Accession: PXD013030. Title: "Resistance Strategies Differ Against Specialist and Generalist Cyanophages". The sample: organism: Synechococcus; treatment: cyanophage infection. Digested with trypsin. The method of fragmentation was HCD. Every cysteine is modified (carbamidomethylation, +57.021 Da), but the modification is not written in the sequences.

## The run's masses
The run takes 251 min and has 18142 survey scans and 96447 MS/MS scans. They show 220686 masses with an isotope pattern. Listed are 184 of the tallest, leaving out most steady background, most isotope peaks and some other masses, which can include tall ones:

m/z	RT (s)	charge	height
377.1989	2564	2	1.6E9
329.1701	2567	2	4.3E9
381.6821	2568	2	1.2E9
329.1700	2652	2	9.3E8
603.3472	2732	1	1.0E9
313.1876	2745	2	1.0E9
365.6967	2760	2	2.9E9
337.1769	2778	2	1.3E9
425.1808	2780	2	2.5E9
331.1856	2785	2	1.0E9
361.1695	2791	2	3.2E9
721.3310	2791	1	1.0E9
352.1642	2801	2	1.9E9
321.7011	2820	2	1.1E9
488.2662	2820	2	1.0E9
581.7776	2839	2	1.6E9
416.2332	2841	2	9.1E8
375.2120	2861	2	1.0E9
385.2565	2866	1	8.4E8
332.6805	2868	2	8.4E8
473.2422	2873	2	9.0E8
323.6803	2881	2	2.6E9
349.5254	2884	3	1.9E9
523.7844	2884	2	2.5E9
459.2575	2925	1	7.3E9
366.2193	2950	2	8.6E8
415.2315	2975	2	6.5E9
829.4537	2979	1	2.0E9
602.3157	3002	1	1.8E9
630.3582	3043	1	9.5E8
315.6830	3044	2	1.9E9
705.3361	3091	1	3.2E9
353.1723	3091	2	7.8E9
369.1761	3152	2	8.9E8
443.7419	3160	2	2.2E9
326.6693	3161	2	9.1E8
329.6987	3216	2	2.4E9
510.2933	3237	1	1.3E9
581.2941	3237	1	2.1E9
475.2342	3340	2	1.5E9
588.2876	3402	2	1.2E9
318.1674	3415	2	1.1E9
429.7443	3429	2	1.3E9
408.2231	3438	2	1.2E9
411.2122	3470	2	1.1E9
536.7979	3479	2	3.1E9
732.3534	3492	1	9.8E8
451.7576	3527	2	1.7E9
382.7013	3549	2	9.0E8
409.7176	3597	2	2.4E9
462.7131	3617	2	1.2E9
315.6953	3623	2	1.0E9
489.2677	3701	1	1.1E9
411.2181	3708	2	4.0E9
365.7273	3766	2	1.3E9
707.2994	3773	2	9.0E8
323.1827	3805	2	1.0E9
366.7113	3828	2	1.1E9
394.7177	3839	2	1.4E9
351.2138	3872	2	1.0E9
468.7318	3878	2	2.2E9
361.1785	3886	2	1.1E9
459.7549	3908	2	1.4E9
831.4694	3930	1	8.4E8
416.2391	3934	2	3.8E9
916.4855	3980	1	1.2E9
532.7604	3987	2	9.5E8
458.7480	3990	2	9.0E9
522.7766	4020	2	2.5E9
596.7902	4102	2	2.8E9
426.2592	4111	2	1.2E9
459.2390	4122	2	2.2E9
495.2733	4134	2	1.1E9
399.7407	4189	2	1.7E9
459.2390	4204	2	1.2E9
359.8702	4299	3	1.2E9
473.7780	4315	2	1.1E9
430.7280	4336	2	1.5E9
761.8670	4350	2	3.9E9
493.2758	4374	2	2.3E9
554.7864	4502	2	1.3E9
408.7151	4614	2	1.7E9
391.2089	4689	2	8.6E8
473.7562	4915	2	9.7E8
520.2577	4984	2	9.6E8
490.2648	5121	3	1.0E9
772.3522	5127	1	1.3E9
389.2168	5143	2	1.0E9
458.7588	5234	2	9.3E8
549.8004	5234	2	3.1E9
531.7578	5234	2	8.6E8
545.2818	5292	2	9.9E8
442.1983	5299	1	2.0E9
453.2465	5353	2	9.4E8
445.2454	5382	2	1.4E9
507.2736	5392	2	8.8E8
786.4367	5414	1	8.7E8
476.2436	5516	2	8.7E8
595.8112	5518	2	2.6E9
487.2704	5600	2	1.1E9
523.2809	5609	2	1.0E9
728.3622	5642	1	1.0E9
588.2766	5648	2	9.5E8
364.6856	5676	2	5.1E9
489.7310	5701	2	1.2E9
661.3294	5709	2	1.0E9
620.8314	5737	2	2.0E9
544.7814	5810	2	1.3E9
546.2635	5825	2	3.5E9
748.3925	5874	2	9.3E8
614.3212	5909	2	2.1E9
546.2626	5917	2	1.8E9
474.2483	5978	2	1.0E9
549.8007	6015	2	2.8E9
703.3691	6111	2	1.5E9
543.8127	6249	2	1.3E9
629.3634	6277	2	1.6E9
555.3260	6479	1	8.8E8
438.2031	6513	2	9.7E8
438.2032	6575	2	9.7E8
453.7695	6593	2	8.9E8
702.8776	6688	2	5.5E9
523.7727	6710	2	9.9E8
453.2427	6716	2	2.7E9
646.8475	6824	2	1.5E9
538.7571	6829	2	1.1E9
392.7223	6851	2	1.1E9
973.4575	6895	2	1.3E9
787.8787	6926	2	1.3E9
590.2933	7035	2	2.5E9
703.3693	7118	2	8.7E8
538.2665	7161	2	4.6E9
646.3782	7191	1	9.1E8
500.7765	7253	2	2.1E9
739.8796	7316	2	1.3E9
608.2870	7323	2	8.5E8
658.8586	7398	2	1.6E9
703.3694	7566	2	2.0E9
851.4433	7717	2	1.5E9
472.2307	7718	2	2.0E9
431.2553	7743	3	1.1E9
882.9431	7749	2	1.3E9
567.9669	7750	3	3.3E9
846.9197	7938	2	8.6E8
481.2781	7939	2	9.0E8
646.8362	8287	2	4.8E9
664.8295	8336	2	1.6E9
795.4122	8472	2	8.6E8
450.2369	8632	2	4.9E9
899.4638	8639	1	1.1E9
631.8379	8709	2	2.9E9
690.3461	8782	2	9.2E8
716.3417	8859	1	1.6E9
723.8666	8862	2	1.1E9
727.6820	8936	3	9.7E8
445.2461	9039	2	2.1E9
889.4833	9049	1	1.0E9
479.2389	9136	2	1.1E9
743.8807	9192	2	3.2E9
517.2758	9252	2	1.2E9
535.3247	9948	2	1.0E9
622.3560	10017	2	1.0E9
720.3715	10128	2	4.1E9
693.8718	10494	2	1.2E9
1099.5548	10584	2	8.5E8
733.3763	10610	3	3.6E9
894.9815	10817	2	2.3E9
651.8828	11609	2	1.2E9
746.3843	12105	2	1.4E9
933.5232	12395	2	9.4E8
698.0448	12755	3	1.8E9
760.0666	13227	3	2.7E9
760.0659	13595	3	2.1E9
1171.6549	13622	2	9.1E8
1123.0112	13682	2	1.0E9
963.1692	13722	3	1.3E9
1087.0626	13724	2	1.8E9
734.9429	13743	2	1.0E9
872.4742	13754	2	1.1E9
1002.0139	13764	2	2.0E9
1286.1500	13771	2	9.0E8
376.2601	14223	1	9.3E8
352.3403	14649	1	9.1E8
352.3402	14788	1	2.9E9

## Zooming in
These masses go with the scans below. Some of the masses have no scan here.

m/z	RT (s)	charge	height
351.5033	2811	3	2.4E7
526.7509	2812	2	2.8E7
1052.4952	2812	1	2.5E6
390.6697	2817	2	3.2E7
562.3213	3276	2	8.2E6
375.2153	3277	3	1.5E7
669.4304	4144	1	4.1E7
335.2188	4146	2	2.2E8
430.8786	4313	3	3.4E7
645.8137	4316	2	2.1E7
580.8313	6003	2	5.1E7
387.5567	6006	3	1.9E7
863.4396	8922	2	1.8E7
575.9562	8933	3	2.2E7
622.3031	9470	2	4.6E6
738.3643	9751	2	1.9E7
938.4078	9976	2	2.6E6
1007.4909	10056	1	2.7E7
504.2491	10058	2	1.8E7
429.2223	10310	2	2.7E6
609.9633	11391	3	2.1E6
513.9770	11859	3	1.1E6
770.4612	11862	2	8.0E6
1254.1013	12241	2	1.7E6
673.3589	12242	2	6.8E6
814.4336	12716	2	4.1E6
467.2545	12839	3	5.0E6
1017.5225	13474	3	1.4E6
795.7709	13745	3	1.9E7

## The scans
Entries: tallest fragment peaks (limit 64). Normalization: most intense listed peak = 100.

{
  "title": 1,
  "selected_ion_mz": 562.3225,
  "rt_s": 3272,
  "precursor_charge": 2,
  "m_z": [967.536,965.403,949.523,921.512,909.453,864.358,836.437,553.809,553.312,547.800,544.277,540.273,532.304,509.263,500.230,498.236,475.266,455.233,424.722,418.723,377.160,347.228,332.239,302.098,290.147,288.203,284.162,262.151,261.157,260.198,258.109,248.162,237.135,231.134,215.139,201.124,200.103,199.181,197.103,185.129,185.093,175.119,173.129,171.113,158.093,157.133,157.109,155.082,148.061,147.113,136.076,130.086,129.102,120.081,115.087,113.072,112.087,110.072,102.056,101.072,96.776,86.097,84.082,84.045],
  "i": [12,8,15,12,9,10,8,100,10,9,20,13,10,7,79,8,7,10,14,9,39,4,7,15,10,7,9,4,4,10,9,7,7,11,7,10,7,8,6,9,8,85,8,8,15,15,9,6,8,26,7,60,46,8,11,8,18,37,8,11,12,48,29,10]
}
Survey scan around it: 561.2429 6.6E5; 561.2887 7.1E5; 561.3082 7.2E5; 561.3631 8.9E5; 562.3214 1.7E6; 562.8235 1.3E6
Peak labels: 84.045 [imm(E-H2O)]; 86.097 [imm(L/I)]; 101.072 [imm(Q)]; 102.056 [imm(E)]; 110.072 [imm(H)]; 112.087 [imm(R-NH3)]; 157.109 [y1-H2O]; 158.093 [y1-NH3]; 175.119 [y1]; 288.203 [y2]; 418.723 [b7^2]; 475.266 [b8^2]; 553.312 [precursor-H2O^2]; 553.809 [precursor-NH3^2]; 836.437 [b7]; 949.523 [b8]; 967.536 [y8]
Putative peptide: REQVVSHLR, fair

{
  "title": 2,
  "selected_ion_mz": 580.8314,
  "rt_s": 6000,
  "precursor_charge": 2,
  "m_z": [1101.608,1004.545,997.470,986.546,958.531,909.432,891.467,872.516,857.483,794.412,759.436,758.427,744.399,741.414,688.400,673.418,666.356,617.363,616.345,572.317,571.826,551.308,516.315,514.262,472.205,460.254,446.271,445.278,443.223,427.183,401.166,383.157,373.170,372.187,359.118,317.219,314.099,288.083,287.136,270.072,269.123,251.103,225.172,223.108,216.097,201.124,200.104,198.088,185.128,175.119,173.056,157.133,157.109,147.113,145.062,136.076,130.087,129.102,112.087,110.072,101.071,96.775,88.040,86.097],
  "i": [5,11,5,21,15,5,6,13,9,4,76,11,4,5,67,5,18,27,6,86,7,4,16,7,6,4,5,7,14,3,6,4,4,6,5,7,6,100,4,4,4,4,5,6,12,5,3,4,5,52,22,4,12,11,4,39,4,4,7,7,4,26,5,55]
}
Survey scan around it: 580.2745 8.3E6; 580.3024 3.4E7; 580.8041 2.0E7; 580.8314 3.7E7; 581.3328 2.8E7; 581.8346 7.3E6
Peak labels: 86.097 [imm(L/I)]; 101.071 [imm(Q)]; 112.087 [imm(R-NH3)]; 157.109 [y1-H2O]; 175.119 [y1]; 287.136 [y2-NH3]; 443.223 [y4-NH3]; 460.254 [y4]; 571.826 [precursor-H2O^2]; 572.317 [precursor-NH3^2]; 616.345 [y6]; 741.414 [b7-NH3]; 744.399 [y7]; 758.427 [b7]; 857.483 [b8]; 891.467 [y8]; 986.546 [b9]; 1004.545 [y9]
Putative peptide: RIFQGVGVER, firm

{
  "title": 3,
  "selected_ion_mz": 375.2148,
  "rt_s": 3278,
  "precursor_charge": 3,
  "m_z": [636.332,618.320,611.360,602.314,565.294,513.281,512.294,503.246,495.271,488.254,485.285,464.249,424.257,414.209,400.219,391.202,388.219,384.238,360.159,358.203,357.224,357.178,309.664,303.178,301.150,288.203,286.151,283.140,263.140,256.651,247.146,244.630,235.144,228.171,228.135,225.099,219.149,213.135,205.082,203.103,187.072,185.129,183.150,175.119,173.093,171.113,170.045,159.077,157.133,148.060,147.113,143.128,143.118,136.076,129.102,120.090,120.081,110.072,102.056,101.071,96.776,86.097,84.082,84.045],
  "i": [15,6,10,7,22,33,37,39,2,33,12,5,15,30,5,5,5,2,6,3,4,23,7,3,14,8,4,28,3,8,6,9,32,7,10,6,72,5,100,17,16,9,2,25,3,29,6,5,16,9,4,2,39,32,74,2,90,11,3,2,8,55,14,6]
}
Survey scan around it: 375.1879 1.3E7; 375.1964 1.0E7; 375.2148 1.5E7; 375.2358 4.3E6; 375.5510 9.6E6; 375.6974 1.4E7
Peak labels: 84.045 [imm(E-H2O)]; 86.097 [imm(L/I)]; 101.071 [imm(Q)]; 102.056 [imm(E)]; 110.072 [imm(H)]; 175.119 [y1]; 213.135 [y3^2]; 256.651 [y4^2]; 286.151 [b2]; 288.203 [y2]; 357.178 [internal EQV]; 414.209 [b3]; 485.285 [a4]; 495.271 [b4-H2O]; 512.294 [y4]; 513.281 [b4]; 611.360 [y5]
Putative peptide: REQVVSHLR, good

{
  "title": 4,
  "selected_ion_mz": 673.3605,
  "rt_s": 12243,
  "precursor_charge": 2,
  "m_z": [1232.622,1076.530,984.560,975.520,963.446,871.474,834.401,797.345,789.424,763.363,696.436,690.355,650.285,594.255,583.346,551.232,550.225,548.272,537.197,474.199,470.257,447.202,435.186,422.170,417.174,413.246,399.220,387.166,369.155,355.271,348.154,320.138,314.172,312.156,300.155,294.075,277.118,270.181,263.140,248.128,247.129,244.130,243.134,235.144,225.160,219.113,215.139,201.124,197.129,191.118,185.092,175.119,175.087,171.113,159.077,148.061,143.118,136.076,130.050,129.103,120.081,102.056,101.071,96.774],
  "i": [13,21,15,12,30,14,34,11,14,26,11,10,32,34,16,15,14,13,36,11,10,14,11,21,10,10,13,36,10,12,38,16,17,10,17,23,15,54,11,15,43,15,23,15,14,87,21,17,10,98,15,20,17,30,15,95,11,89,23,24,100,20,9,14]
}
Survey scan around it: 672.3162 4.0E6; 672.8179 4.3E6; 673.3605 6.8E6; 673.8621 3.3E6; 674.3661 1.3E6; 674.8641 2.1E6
Peak labels: 102.056 [imm(E)]; 143.118 [a2]; 171.113 [b2]; 270.181 [b3]; 294.075 [y2]; 314.172 [internal LEA]; 422.170 [y3]; 537.197 [y4]; 583.346 [b6]; 650.285 [y5]; 696.436 [b7]; 763.363 [y6]; 834.401 [y7]; 963.446 [y8]; 1076.530 [y9]; 1232.622 [y11]
Putative peptide: IGVLEALIDKCD, firm

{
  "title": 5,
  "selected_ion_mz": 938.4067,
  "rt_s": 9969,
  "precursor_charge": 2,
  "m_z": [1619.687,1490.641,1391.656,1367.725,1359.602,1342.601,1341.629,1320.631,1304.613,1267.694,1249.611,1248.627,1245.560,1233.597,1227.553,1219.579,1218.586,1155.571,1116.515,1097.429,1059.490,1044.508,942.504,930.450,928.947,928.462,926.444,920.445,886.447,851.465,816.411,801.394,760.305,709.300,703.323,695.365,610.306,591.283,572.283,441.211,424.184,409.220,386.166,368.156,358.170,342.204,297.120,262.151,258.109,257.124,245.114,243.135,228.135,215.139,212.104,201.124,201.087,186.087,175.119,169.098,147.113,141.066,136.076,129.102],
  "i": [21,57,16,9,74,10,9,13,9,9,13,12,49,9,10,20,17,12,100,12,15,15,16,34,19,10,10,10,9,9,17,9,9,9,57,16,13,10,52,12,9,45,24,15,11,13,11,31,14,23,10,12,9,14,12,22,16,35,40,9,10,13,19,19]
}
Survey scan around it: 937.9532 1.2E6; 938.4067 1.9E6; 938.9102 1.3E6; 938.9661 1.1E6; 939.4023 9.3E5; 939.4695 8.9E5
Peak labels: 136.076 [imm(Y)]; 175.119 [y1]; 186.087 [b3]; 201.087 [internal AE]; 228.135 [internal NL]; 257.124 [b4]; 358.170 [a5]; 368.156 [b5-H2O]; 386.166 [b5]; 703.323 [y5]; 816.411 [y6]; 930.450 [y7]; 1059.490 [y8]; 1116.515 [y9]; 1227.553 [y10-H2O]; 1245.560 [y10]; 1359.602 [y11]; 1490.641 [y12]; 1619.687 [y13]
Putative peptide: GGAAEMNEGENLM[Oxidation]YFAR, firm

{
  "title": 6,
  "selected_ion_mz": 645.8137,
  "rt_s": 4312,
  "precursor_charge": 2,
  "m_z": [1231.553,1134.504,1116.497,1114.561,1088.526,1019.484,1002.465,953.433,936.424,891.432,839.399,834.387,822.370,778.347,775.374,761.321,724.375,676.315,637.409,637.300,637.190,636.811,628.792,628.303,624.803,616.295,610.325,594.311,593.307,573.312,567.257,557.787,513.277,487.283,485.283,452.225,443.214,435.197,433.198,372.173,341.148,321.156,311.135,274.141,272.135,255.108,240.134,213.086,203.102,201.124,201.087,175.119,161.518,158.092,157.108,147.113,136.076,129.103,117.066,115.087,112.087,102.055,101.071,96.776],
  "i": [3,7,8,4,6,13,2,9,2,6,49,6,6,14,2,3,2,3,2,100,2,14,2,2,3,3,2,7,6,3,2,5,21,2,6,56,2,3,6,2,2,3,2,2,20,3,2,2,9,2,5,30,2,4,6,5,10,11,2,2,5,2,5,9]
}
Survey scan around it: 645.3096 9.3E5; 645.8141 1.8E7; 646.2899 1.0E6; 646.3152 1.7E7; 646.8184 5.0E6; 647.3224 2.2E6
Peak labels: 101.071 [imm(Q)]; 112.087 [imm(R-NH3)]; 136.076 [imm(Y)]; 157.108 [y1-H2O]; 158.092 [y1-NH3]; 175.119 [y1]; 255.108 [b2-NH3]; 272.135 [b2]; 321.156 [y2-NH3]; 341.148 [y5^2]; 435.197 [y3-NH3]; 452.225 [y3]; 485.283 [a4]; 513.277 [b4]; 567.257 [y4]; 593.307 [b5-NH3]; 610.325 [b5]; 636.811 [precursor-H2O^2]; 637.300 [precursor-NH3^2]; 724.375 [b6]; 761.321 [y6-NH3]; 778.347 [y6]; 822.370 [b7-NH3]; 839.399 [b7]; 891.432 [y7]; 936.424 [b8-NH3]; 953.433 [b8]; 1002.465 [y8-NH3]; 1019.484 [y8]; 1116.497 [b9]; 1134.504 [y9]
Putative peptide: RDQLPNDNYR, firm

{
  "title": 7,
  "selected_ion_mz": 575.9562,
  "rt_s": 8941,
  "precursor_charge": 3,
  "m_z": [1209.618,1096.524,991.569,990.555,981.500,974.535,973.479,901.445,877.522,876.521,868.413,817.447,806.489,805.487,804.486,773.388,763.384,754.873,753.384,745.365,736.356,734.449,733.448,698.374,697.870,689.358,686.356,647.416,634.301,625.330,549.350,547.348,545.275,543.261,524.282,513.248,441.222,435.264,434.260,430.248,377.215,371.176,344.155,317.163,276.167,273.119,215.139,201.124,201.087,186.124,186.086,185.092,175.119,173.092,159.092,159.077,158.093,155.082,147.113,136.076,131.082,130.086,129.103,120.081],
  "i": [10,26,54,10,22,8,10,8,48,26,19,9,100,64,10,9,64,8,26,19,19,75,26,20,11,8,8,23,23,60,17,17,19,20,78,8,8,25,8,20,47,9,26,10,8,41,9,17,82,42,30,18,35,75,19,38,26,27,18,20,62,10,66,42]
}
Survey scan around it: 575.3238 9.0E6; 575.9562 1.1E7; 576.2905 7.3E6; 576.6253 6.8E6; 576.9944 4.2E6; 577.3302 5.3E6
Peak labels: 120.081 [imm(F)]; 158.093 [y1-NH3]; 173.092 [a2]; 175.119 [y1]; 201.087 [b2]; 276.167 [y2]; 317.163 [internal MGK]; 377.215 [y3]; 430.248 [internal MGKL]; 524.282 [y4]; 625.330 [y5]; 689.358 [y12-NH3^2]; 697.870 [y12^2]; 736.356 [y6-NH3]; 745.365 [b7]; 753.384 [y6]; 754.873 [y13-NH3^2]; 763.384 [y13^2]; 868.413 [y7]; 973.479 [b9]; 981.500 [y8]; 1096.524 [y9]; 1209.618 [y10]
Putative peptide: AEMGKLDLDQTFTTR, firm

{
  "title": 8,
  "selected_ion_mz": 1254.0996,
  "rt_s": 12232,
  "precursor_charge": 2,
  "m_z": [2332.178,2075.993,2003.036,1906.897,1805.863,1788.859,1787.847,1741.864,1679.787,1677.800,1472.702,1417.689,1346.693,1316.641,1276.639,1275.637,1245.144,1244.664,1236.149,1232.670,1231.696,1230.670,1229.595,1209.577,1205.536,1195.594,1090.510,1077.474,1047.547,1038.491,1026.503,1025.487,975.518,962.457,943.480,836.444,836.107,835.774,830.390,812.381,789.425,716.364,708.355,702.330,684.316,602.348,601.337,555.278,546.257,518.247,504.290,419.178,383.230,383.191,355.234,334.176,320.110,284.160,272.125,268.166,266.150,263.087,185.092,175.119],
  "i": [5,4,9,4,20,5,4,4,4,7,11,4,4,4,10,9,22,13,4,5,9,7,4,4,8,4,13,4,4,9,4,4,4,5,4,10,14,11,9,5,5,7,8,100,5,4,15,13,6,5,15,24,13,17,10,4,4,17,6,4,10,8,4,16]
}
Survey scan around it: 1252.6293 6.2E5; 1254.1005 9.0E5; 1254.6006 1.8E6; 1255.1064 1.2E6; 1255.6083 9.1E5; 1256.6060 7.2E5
Peak labels: 185.092 [internal PS]; 263.087 [y2]; 266.150 [internal PSV-H2O]; 268.166 [internal PAV]; 272.125 [internal VGD]; 284.160 [internal PSV]; 320.110 [y3]; 334.176 [b3]; 383.191 [internal PAVD]; 383.230 [internal PSVV]; 419.178 [y4]; 518.247 [y5]; 555.278 [internal PSVVGD]; 601.337 [b6]; 684.316 [y7-H2O]; 702.330 [y7]; 716.364 [b7]; 812.381 [y8-H2O]; 830.390 [y8]; 943.480 [y9]; 1090.510 [y10]; 1229.595 [b12]; 1316.641 [b13]; 1417.689 [b14]; 1677.800 [b16]; 1741.864 [b17-CH4SO]; 1787.847 [b17-H2O]; 1788.859 [b17-H2O iso1]; 1805.863 [b17]
Putative peptide: GIYPAVDPLDSTSTM[Oxidation]LQPSVVGDE, firm

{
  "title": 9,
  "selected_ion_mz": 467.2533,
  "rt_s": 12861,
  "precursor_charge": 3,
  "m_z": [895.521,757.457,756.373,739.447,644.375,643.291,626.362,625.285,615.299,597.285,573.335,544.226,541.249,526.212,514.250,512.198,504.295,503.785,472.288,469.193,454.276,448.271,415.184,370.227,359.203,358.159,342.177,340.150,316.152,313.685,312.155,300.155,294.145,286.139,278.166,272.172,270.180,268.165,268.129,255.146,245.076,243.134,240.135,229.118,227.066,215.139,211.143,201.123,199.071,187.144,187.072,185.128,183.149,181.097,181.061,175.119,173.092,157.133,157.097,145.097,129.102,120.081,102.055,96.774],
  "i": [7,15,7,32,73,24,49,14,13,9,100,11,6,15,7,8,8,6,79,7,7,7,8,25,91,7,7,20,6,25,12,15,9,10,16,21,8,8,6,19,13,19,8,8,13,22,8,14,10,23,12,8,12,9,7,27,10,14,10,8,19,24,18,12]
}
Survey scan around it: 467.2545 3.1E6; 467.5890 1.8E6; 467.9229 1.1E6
Peak labels: 102.055 [a1]; 129.102 [internal GV-CO]; 145.097 [internal AT-CO]; 157.097 [internal GV]; 157.133 [internal LA-CO]; 173.092 [internal AT]; 175.119 [y1]; 185.128 [internal LA]; 187.072 [internal EG]; 187.144 [internal TL-CO]; 201.123 [internal LS]; 215.139 [internal TL]; 227.066 [b2-H2O]; 229.118 [internal DL]; 243.134 [internal LE]; 245.076 [b2]; 255.146 [y2-NH3]; 268.129 [internal EGV-H2O]; 270.180 [internal GVL]; 272.172 [y2]; 278.166 [y5-H2O^2]; 286.139 [internal EGV]; 300.155 [internal LEG]; 313.685 [y6-H2O^2]; 340.150 [b3-H2O]; 342.177 [y3-NH3]; 358.159 [b3]; 359.203 [y3]; 370.227 [y7-H2O^2]; 415.184 [internal DLEG]; 448.271 [y9-H2O^2]; 454.276 [y4-H2O]; 469.193 [b4-H2O]; 472.288 [y4]; 526.212 [b5-H2O]; 544.226 [b5]; 573.335 [y5]; 615.299 [a6]; 625.285 [b6-H2O]; 626.362 [y6-H2O]; 643.291 [b6]; 644.375 [y6]; 739.447 [y7-H2O]; 756.373 [b7]; 757.457 [y7]
Putative peptide: EDLEGVLATLSPR, firm

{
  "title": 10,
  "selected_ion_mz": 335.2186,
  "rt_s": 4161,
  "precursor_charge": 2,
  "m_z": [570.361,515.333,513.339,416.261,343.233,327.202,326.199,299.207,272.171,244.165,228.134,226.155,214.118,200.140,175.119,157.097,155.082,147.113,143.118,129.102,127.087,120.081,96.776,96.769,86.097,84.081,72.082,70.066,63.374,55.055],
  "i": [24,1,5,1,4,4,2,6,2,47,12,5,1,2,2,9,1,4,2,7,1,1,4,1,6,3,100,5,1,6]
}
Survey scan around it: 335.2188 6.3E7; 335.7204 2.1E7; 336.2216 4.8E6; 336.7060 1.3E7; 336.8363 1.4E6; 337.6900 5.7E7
Peak labels: 70.066 [imm(P)]; 72.082 [imm(V)]; 84.081 [imm(K-NH3)]; 86.097 [imm(L/I)]; 129.102 [a2]; 147.113 [y1]; 157.097 [b2]; 214.118 [b3]; 226.155 [y2-H2O]; 228.134 [internal GGI]; 244.165 [y2]; 299.207 [a4]; 327.202 [b4]; 343.233 [y3]; 513.339 [y5]; 570.361 [y6]
Putative peptide: VGGIVPK, firm

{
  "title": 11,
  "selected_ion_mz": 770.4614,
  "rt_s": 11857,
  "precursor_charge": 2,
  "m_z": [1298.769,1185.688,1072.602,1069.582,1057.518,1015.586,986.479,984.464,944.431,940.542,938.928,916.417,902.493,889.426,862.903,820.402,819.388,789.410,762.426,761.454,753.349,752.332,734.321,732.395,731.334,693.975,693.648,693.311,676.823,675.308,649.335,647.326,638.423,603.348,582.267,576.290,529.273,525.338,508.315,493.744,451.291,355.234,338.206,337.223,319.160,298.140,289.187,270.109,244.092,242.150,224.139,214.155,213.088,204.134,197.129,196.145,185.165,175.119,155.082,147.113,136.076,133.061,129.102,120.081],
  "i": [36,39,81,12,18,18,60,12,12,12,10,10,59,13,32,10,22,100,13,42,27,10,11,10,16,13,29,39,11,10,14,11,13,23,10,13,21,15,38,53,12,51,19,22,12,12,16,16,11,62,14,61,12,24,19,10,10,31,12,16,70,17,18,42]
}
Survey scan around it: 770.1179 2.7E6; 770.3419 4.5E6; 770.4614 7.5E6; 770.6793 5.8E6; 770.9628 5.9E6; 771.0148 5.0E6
Peak labels: 129.102 [y1-H2O]; 147.113 [y1]; 214.155 [a2]; 224.139 [b2-H2O]; 242.150 [b2]; 244.092 [internal GEG]; 289.187 [y3]; 337.223 [b3-H2O]; 338.206 [b3-NH3]; 355.234 [b3]; 451.291 [b4-NH3]; 508.315 [b5-NH3]; 525.338 [b5]; 603.348 [y7]; 638.423 [b6]; 732.395 [y8]; 761.454 [precursor-H2O^2]; 789.410 [y9]; 902.493 [y10]; 1015.586 [y11]; 1072.602 [y12]; 1185.688 [y13]; 1298.769 [y14]
Putative peptide: QILLGLIGEGTGVAAK, firm

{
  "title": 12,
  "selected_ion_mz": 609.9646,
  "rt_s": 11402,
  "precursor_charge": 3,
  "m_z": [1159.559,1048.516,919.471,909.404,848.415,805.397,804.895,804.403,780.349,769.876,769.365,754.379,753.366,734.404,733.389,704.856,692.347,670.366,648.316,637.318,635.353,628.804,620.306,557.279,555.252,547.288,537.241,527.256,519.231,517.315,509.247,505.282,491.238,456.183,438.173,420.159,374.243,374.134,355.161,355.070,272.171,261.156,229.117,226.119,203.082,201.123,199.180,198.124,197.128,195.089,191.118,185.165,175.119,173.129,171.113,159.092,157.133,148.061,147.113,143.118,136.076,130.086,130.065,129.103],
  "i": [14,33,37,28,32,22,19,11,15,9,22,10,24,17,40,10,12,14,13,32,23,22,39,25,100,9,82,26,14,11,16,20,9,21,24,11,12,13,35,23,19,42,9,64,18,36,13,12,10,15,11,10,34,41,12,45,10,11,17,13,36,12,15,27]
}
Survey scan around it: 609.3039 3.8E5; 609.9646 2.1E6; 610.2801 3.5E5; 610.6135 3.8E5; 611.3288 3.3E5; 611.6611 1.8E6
Peak labels: 129.103 [y1-H2O]; 130.086 [y1-NH3]; 147.113 [y1]; 159.092 [imm(W)]; 195.089 [b2]; 197.128 [internal VP]; 198.124 [internal PQ-CO]; 201.123 [internal LD-CO]; 226.119 [internal PQ]; 229.117 [internal LD]; 261.156 [y2]; 355.161 [internal PQE]; 374.243 [y3]; 438.173 [b5-H2O]; 456.183 [b5]; 505.282 [y4]; 527.256 [a6]; 537.241 [b6-H2O]; 555.252 [b6]; 620.306 [y5]; 628.804 [y10-NH3^2]; 637.318 [y10^2]; 733.389 [y6]; 909.404 [b9]; 919.471 [y7]; 1048.516 [y8]; 1159.559 [y9-NH3]
Putative peptide: HGSSSVPQEWLDMINK, firm

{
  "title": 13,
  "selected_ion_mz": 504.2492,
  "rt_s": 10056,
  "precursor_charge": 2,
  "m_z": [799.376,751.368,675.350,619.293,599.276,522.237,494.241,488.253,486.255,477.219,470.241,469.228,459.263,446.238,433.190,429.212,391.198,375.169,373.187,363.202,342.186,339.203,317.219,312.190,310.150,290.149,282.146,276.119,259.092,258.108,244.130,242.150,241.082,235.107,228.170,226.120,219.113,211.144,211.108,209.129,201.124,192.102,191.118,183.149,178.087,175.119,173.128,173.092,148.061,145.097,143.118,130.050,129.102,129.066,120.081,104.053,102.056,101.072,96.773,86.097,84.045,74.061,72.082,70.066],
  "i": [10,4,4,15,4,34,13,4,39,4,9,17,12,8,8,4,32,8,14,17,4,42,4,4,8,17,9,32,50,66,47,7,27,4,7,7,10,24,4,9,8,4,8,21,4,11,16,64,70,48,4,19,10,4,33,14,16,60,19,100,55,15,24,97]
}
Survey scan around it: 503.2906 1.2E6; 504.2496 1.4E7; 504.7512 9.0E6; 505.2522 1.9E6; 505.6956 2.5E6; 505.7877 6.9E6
Peak labels: 70.066 [imm(P)]; 74.061 [a1]; 84.045 [imm(E-H2O)]; 86.097 [imm(L/I)]; 101.072 [imm(Q)]; 102.056 [imm(E)]; 104.053 [imm(M)]; 120.081 [imm(F)]; 130.050 [y1-H2O]; 145.097 [a2]; 148.061 [y1]; 173.092 [b2]; 183.149 [internal PL-CO]; 191.118 [internal AF-CO]; 211.144 [internal PL]; 219.113 [internal AF]; 226.120 [b3-H2O]; 242.150 [internal LQ]; 244.130 [b3]; 258.108 [y2-H2O]; 259.092 [y2-NH3]; 276.119 [y2]; 290.149 [internal AAF]; 339.203 [internal PLQ]; 342.186 [internal MPL]; 363.202 [a4]; 373.187 [b4-H2O]; 391.198 [b4]; 469.228 [y4-NH3]; 470.241 [internal MPLQ]; 486.255 [y4]; 494.241 [a5]; 522.237 [b5]; 619.293 [b6]
Putative peptide: TAAFMPLQE, firm

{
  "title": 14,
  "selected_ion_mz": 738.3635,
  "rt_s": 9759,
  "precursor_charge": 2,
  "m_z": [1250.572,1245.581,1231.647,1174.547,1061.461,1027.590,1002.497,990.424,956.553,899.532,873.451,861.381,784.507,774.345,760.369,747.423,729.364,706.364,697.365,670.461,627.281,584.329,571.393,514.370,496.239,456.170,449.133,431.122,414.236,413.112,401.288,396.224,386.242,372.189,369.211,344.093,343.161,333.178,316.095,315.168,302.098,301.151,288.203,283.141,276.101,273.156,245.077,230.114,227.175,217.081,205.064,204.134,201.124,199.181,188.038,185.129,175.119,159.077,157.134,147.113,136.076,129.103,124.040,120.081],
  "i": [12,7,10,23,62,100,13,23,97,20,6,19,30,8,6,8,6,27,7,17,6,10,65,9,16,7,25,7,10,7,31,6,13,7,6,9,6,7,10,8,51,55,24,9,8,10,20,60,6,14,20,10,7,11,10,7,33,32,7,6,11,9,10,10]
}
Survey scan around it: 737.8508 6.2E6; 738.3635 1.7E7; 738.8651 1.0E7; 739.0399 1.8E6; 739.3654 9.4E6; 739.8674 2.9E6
Peak labels: 175.119 [y1]; 199.181 [internal LL-CO]; 205.064 [internal GM[Oxidation]]; 217.081 [a2]; 227.175 [internal LL]; 245.077 [b2]; 276.101 [internal GM[Oxidation]A]; 288.203 [y2]; 302.098 [b3]; 401.288 [y3]; 431.122 [b4-H2O]; 449.133 [b4]; 456.170 [b5-CH4SO]; 514.370 [y4]; 571.393 [y5]; 670.461 [y6]; 706.364 [precursor-CH4SO^2]; 729.364 [precursor-H2O^2]; 784.507 [y7]; 899.532 [y8]; 956.553 [y9]; 1027.590 [y10]; 1231.647 [y12]
Putative peptide: DEGM[Oxidation]AGDNVGLLLR, firm

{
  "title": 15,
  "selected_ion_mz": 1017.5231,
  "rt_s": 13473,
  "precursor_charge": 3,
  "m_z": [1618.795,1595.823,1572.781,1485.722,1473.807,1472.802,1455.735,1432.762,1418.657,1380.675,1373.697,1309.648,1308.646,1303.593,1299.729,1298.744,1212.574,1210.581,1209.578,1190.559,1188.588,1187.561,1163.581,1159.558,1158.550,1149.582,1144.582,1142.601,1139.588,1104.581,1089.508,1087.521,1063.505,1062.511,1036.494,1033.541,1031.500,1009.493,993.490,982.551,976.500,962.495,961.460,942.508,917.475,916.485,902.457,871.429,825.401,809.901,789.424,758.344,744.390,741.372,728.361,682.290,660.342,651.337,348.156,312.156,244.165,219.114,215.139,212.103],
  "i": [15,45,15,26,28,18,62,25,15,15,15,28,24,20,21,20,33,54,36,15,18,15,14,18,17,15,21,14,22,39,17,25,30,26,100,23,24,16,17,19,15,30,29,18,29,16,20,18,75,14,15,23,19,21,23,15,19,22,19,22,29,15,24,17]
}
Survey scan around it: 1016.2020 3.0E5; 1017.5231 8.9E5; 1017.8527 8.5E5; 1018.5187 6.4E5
Peak labels: none made
Putative peptide: no peptide assigned

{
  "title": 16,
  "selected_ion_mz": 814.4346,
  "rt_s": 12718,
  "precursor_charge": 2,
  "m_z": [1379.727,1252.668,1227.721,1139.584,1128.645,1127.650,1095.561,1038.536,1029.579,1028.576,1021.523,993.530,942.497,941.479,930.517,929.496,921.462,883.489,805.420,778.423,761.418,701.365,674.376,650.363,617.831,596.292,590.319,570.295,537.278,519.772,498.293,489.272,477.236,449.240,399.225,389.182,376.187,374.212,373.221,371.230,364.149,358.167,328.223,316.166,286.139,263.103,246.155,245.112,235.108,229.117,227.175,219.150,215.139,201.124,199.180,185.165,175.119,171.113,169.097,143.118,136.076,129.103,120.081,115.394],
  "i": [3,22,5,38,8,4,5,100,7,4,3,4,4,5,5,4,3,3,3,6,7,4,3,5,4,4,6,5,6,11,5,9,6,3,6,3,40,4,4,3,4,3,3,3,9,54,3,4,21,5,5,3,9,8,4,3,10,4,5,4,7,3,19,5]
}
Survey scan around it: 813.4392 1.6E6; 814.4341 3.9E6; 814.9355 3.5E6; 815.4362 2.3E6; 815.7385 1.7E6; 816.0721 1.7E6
Peak labels: 120.081 [imm(F)]; 136.076 [imm(Y)]; 175.119 [y1]; 199.180 [internal IL-CO]; 215.139 [internal LT]; 227.175 [internal IL]; 235.108 [a2]; 246.155 [y2]; 263.103 [b2]; 328.223 [internal ILT]; 374.212 [y3]; 376.187 [b3]; 389.182 [internal PYQ]; 489.272 [b4]; 519.772 [y8^2]; 537.278 [y4]; 570.295 [y9^2]; 590.319 [b5]; 617.831 [y10-H2O^2]; 650.363 [y5]; 674.376 [y11-H2O^2]; 778.423 [y6]; 805.420 [precursor-H2O^2]; 941.479 [y7]; 1038.536 [y8]; 1139.584 [y9]; 1252.668 [y10]
Putative peptide: DFILTPYQLYQAR, good

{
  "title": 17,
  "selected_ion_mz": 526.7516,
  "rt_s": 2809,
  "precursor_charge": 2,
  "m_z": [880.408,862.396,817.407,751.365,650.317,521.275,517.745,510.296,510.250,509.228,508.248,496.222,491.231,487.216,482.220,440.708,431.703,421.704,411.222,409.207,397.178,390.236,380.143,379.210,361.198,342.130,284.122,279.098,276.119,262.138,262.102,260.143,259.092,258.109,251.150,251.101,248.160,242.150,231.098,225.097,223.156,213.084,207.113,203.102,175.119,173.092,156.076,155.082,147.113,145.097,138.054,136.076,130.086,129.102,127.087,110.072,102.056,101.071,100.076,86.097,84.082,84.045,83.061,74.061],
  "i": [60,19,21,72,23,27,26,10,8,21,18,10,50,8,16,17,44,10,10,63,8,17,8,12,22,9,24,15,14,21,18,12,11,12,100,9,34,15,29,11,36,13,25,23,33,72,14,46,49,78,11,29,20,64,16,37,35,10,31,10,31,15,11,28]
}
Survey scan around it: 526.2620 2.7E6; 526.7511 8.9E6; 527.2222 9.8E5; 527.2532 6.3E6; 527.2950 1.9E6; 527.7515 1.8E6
Peak labels: 74.061 [imm(T)]; 84.045 [imm(E-H2O)]; 84.082 [imm(K-NH3)]; 102.056 [imm(E)]; 129.102 [y1-H2O]; 130.086 [y1-NH3]; 145.097 [a2]; 147.113 [y1]; 155.082 [b2-H2O]; 173.092 [b2]; 203.102 [internal TE-CO]; 231.098 [internal TE]; 260.143 [internal MK]; 262.138 [y2]; 284.122 [b3-H2O]; 390.236 [y3]; 431.703 [y7-H2O^2]; 440.708 [y7^2]; 491.231 [y8^2]; 517.745 [precursor-H2O^2]; 521.275 [y4]; 650.317 [y5]; 751.365 [y6]; 862.396 [y7-H2O]; 880.408 [y7]
Putative peptide: ATETEMKDK, firm

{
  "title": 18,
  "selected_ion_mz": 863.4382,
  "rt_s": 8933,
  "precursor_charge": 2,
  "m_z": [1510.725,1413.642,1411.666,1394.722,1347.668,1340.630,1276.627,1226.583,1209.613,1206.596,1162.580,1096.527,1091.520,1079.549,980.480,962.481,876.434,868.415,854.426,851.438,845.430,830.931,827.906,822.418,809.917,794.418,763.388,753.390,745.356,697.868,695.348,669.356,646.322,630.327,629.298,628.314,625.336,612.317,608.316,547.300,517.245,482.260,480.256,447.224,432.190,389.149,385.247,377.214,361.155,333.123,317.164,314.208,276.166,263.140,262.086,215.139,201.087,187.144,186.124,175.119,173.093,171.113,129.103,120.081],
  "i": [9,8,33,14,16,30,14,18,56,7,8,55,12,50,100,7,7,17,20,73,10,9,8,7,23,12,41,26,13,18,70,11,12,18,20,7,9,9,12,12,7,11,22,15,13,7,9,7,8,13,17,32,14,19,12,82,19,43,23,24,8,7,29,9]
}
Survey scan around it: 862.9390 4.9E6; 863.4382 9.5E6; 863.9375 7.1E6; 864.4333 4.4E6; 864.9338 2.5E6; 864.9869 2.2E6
The same neutral mass as scan 7, at another charge and at about the same time. The peaks in common include that scan's y3, y5, y6, y7, y9, y10, y12^2 and y13^2.
Peak labels: 120.081 [imm(F)]; 173.093 [a2]; 175.119 [y1]; 201.087 [b2]; 276.166 [y2]; 317.164 [internal MGK]; 361.155 [a4]; 377.214 [y3]; 389.149 [b4]; 517.245 [b5]; 612.317 [b6-H2O]; 625.336 [y5]; 630.327 [b6]; 669.356 [y11^2]; 697.868 [y12^2]; 745.356 [b7]; 753.390 [y6]; 763.388 [y13^2]; 827.906 [y14^2]; 854.426 [precursor-H2O^2]; 868.415 [y7]; 1096.527 [y9]; 1209.613 [y10]; 1394.722 [y12]
Putative peptide: AEMGKLDLDQTFTTR, good
Likely co-fragmented peptide: TLVANM[Oxidation]VEGVSQGFTR, 2+, precursor 862.94. Ions: 215.139 [b2]; 314.208 [b3]; 385.247 [b4]; 480.256 [y4]; 608.316 [y5]; 646.322 [b6]; 695.348 [y6]; 794.418 [y7]; 851.438 [y8]; 980.480 [y9]; 1079.549 [y10]; 1226.583 [y11]; 1340.630 [y12]; 1411.666 [y13]; 1510.725 [y14]

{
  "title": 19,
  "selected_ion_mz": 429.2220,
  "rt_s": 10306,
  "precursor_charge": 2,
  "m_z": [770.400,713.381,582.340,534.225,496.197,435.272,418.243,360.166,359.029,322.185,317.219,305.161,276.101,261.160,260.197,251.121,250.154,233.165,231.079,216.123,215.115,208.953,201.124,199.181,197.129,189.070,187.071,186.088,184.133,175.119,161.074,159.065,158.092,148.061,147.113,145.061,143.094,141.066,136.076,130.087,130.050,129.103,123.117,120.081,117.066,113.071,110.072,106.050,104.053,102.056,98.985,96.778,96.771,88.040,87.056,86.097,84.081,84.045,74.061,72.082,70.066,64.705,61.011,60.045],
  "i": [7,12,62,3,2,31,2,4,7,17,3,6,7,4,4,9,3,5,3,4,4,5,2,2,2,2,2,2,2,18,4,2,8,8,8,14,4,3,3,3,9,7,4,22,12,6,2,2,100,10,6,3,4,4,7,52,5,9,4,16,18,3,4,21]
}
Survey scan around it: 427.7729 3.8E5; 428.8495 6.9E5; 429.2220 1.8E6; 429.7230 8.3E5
Peak labels: 60.045 [a1]; 86.097 [imm(L/I)]; 104.053 [imm(M)]; 117.066 [a2]; 120.081 [imm(F)]; 145.061 [b2]; 158.092 [y1-NH3]; 161.074 [internal GM-CO]; 175.119 [y1]; 189.070 [internal GM]; 233.165 [internal FL-CO]; 261.160 [internal FL]; 276.101 [b3]; 305.161 [y2-NH3]; 322.185 [y2]; 418.243 [y3-NH3]; 435.272 [y3]; 582.340 [y4]; 713.381 [y5]; 770.400 [y6]
Putative peptide: SGMFLFR, firm

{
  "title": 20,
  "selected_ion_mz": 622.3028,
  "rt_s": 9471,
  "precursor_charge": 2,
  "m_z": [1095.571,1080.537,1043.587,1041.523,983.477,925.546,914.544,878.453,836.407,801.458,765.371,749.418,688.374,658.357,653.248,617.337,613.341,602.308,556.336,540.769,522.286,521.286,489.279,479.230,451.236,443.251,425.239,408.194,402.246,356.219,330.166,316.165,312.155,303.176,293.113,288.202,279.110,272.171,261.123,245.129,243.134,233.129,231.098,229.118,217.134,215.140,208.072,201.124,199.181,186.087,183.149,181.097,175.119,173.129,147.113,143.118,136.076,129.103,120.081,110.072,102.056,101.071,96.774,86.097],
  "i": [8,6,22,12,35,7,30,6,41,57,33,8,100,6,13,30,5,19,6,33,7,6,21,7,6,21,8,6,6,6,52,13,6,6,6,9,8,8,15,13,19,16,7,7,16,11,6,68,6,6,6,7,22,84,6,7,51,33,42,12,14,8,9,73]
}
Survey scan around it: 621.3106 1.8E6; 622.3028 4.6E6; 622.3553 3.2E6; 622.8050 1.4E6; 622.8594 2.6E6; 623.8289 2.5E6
Peak labels: 86.097 [imm(L/I)]; 120.081 [imm(F)]; 136.076 [imm(Y)]; 175.119 [y1]; 233.129 [a2]; 261.123 [b2]; 272.171 [y2]; 316.165 [internal PFA]; 408.194 [b3]; 451.236 [a4]; 479.230 [b4]; 540.769 [y9^2]; 602.308 [y5]; 765.371 [y6]; 836.407 [y7]; 983.477 [y8]; 1080.537 [y9]
Putative peptide: YPFAYGCIPR, firm

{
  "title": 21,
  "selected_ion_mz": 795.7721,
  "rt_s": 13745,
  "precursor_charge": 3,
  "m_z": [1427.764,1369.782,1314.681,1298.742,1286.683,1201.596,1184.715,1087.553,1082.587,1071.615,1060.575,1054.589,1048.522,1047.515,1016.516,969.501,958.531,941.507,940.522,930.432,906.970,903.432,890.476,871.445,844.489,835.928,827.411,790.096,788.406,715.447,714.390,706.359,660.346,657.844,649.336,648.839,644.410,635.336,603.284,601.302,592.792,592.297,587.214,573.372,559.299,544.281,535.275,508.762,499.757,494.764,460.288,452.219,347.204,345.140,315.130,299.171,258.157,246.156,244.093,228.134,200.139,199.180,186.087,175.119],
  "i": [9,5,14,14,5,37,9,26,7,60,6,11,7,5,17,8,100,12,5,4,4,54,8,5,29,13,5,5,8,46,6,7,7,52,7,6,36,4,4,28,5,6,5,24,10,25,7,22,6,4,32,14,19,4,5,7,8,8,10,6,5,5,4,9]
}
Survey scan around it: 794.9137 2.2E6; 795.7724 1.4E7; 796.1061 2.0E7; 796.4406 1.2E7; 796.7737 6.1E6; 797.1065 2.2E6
Peak labels: 175.119 [y1]; 186.087 [internal AN]; 200.139 [internal NL-CO]; 228.134 [internal NL]; 244.093 [internal NE]; 246.156 [y2]; 258.157 [b2]; 299.171 [internal LAN]; 315.130 [internal NEA]; 345.140 [internal TGAD]; 347.204 [y3]; 452.219 [b9^2]; 460.288 [y4]; 499.757 [b10-H2O^2]; 508.762 [b10^2]; 535.275 [b11-H2O^2]; 544.281 [b11^2]; 559.299 [b5]; 573.372 [y5]; 592.297 [b12-H2O^2]; 592.792 [b12-NH3^2]; 601.302 [b12^2]; 644.410 [y6]; 648.839 [b13-H2O^2]; 649.336 [b13-NH3^2]; 657.844 [b13^2]; 660.346 [b6]; 714.390 [b14^2]; 715.447 [y7]; 788.406 [b8]; 790.096 [precursor-NH3^3]; 827.411 [b16-NH3^2]; 835.928 [b16^2]; 844.489 [y8]; 871.445 [b17^2]; 903.432 [b9]; 906.970 [b18^2]; 940.522 [y9-H2O]; 941.507 [y9-NH3]; 958.531 [y9]; 1016.516 [b10]; 1054.589 [y10-NH3]; 1071.615 [y10]; 1087.553 [b11]; 1201.596 [b12]; 1286.683 [a13]; 1298.742 [y12]; 1314.681 [b13]; 1369.782 [y13]; 1427.764 [b14]
Putative peptide: RTPGFTGADLANLLNEAAILTAR, firm

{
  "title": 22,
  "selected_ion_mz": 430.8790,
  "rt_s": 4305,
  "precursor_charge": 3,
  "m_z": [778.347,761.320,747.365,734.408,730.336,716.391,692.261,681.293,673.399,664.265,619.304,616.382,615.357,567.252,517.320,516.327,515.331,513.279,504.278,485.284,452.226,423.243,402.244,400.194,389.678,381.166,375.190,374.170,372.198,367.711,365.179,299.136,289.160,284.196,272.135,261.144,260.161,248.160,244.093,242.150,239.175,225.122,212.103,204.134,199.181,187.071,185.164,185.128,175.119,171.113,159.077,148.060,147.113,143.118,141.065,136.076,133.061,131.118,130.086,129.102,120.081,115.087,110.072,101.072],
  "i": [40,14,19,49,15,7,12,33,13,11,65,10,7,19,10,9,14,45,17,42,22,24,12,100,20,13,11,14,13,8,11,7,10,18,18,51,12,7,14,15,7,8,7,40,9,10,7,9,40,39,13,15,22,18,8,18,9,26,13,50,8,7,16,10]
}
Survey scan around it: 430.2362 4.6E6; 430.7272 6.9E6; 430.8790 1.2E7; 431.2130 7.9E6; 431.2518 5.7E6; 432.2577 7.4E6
Same neutral mass as scan 6, in a different charge state and at about the same time. Recurring here: scan 6's b2, b4, y1, y3, y4 and y6.
Peak labels: 101.072 [imm(Q)]; 136.076 [imm(Y)]; 175.119 [y1]; 272.135 [b2]; 372.198 [a3]; 381.166 [y6-NH3^2]; 389.678 [y6^2]; 400.194 [b3]; 452.226 [y3]; 485.284 [a4]; 513.279 [b4]; 567.252 [y4]; 664.265 [y5-NH3]; 681.293 [y5]; 761.320 [y6-NH3]; 778.347 [y6]
Putative peptide: RDQLPNDNYR, firm

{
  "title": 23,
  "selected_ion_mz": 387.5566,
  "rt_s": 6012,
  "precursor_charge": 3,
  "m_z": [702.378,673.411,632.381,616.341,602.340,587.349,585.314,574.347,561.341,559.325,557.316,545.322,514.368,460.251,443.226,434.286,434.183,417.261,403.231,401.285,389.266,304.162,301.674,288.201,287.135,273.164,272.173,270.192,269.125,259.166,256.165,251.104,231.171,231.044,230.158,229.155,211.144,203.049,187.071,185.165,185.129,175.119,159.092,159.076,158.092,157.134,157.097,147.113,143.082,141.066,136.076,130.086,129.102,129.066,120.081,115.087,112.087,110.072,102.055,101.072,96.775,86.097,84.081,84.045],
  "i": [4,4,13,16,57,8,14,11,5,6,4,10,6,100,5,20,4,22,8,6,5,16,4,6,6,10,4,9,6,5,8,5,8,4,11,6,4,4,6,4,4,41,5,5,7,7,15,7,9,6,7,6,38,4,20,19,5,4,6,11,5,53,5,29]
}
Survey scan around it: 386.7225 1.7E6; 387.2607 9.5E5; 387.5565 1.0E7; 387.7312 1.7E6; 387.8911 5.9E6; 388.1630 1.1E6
The same neutral mass as scan 2, in a different charge state and at about the same time. Shared peaks include that scan's y1, y4 and y6.
Peak labels: 84.045 [imm(E-H2O)]; 86.097 [imm(L/I)]; 101.072 [imm(Q)]; 102.055 [imm(E)]; 112.087 [imm(R-NH3)]; 120.081 [imm(F)]; 129.102 [internal GV-CO]; 157.097 [internal GV]; 158.092 [y1-NH3]; 175.119 [y1]; 256.165 [internal VGV]; 270.192 [b2]; 273.164 [b4^2]; 287.135 [y2-NH3]; 301.674 [b5^2]; 304.162 [y2]; 389.266 [a3]; 403.231 [y3]; 417.261 [b3]; 443.226 [y4-NH3]; 460.251 [y4]; 545.322 [b4]; 559.325 [y5]; 574.347 [a5]; 585.314 [b5-NH3]; 602.340 [b5]; 616.341 [y6]
Putative peptide: RIFQGVGVER, firm

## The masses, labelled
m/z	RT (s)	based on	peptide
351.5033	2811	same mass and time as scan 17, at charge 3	ATETEMKDK
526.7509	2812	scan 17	ATETEMKDK
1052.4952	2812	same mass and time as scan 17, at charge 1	ATETEMKDK
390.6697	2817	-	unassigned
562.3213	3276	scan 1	REQVVSHLR (uncertain)
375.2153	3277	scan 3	REQVVSHLR
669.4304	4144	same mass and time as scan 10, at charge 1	VGGIVPK
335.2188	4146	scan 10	VGGIVPK
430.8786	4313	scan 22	RDQLPNDNYR
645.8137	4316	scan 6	RDQLPNDNYR
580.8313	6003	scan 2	RIFQGVGVER
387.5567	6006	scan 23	RIFQGVGVER
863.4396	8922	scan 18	AEMGKLDLDQTFTTR
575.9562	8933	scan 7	AEMGKLDLDQTFTTR
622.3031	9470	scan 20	YPFAYGCIPR
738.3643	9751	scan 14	DEGM[Oxidation]AGDNVGLLLR
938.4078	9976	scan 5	GGAAEMNEGENLM[Oxidation]YFAR
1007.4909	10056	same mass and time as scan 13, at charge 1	TAAFMPLQE
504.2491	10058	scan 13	TAAFMPLQE
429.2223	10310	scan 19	SGMFLFR
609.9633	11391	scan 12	HGSSSVPQEWLDMINK
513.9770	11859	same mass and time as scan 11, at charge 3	QILLGLIGEGTGVAAK
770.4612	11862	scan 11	QILLGLIGEGTGVAAK
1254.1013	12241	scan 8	GIYPAVDPLDSTSTM[Oxidation]LQPSVVGDE
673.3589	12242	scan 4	IGVLEALIDKCD
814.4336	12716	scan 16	DFILTPYQLYQAR
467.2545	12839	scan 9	EDLEGVLATLSPR
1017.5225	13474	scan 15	unassigned
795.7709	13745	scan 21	RTPGFTGADLANLLNEAAILTAR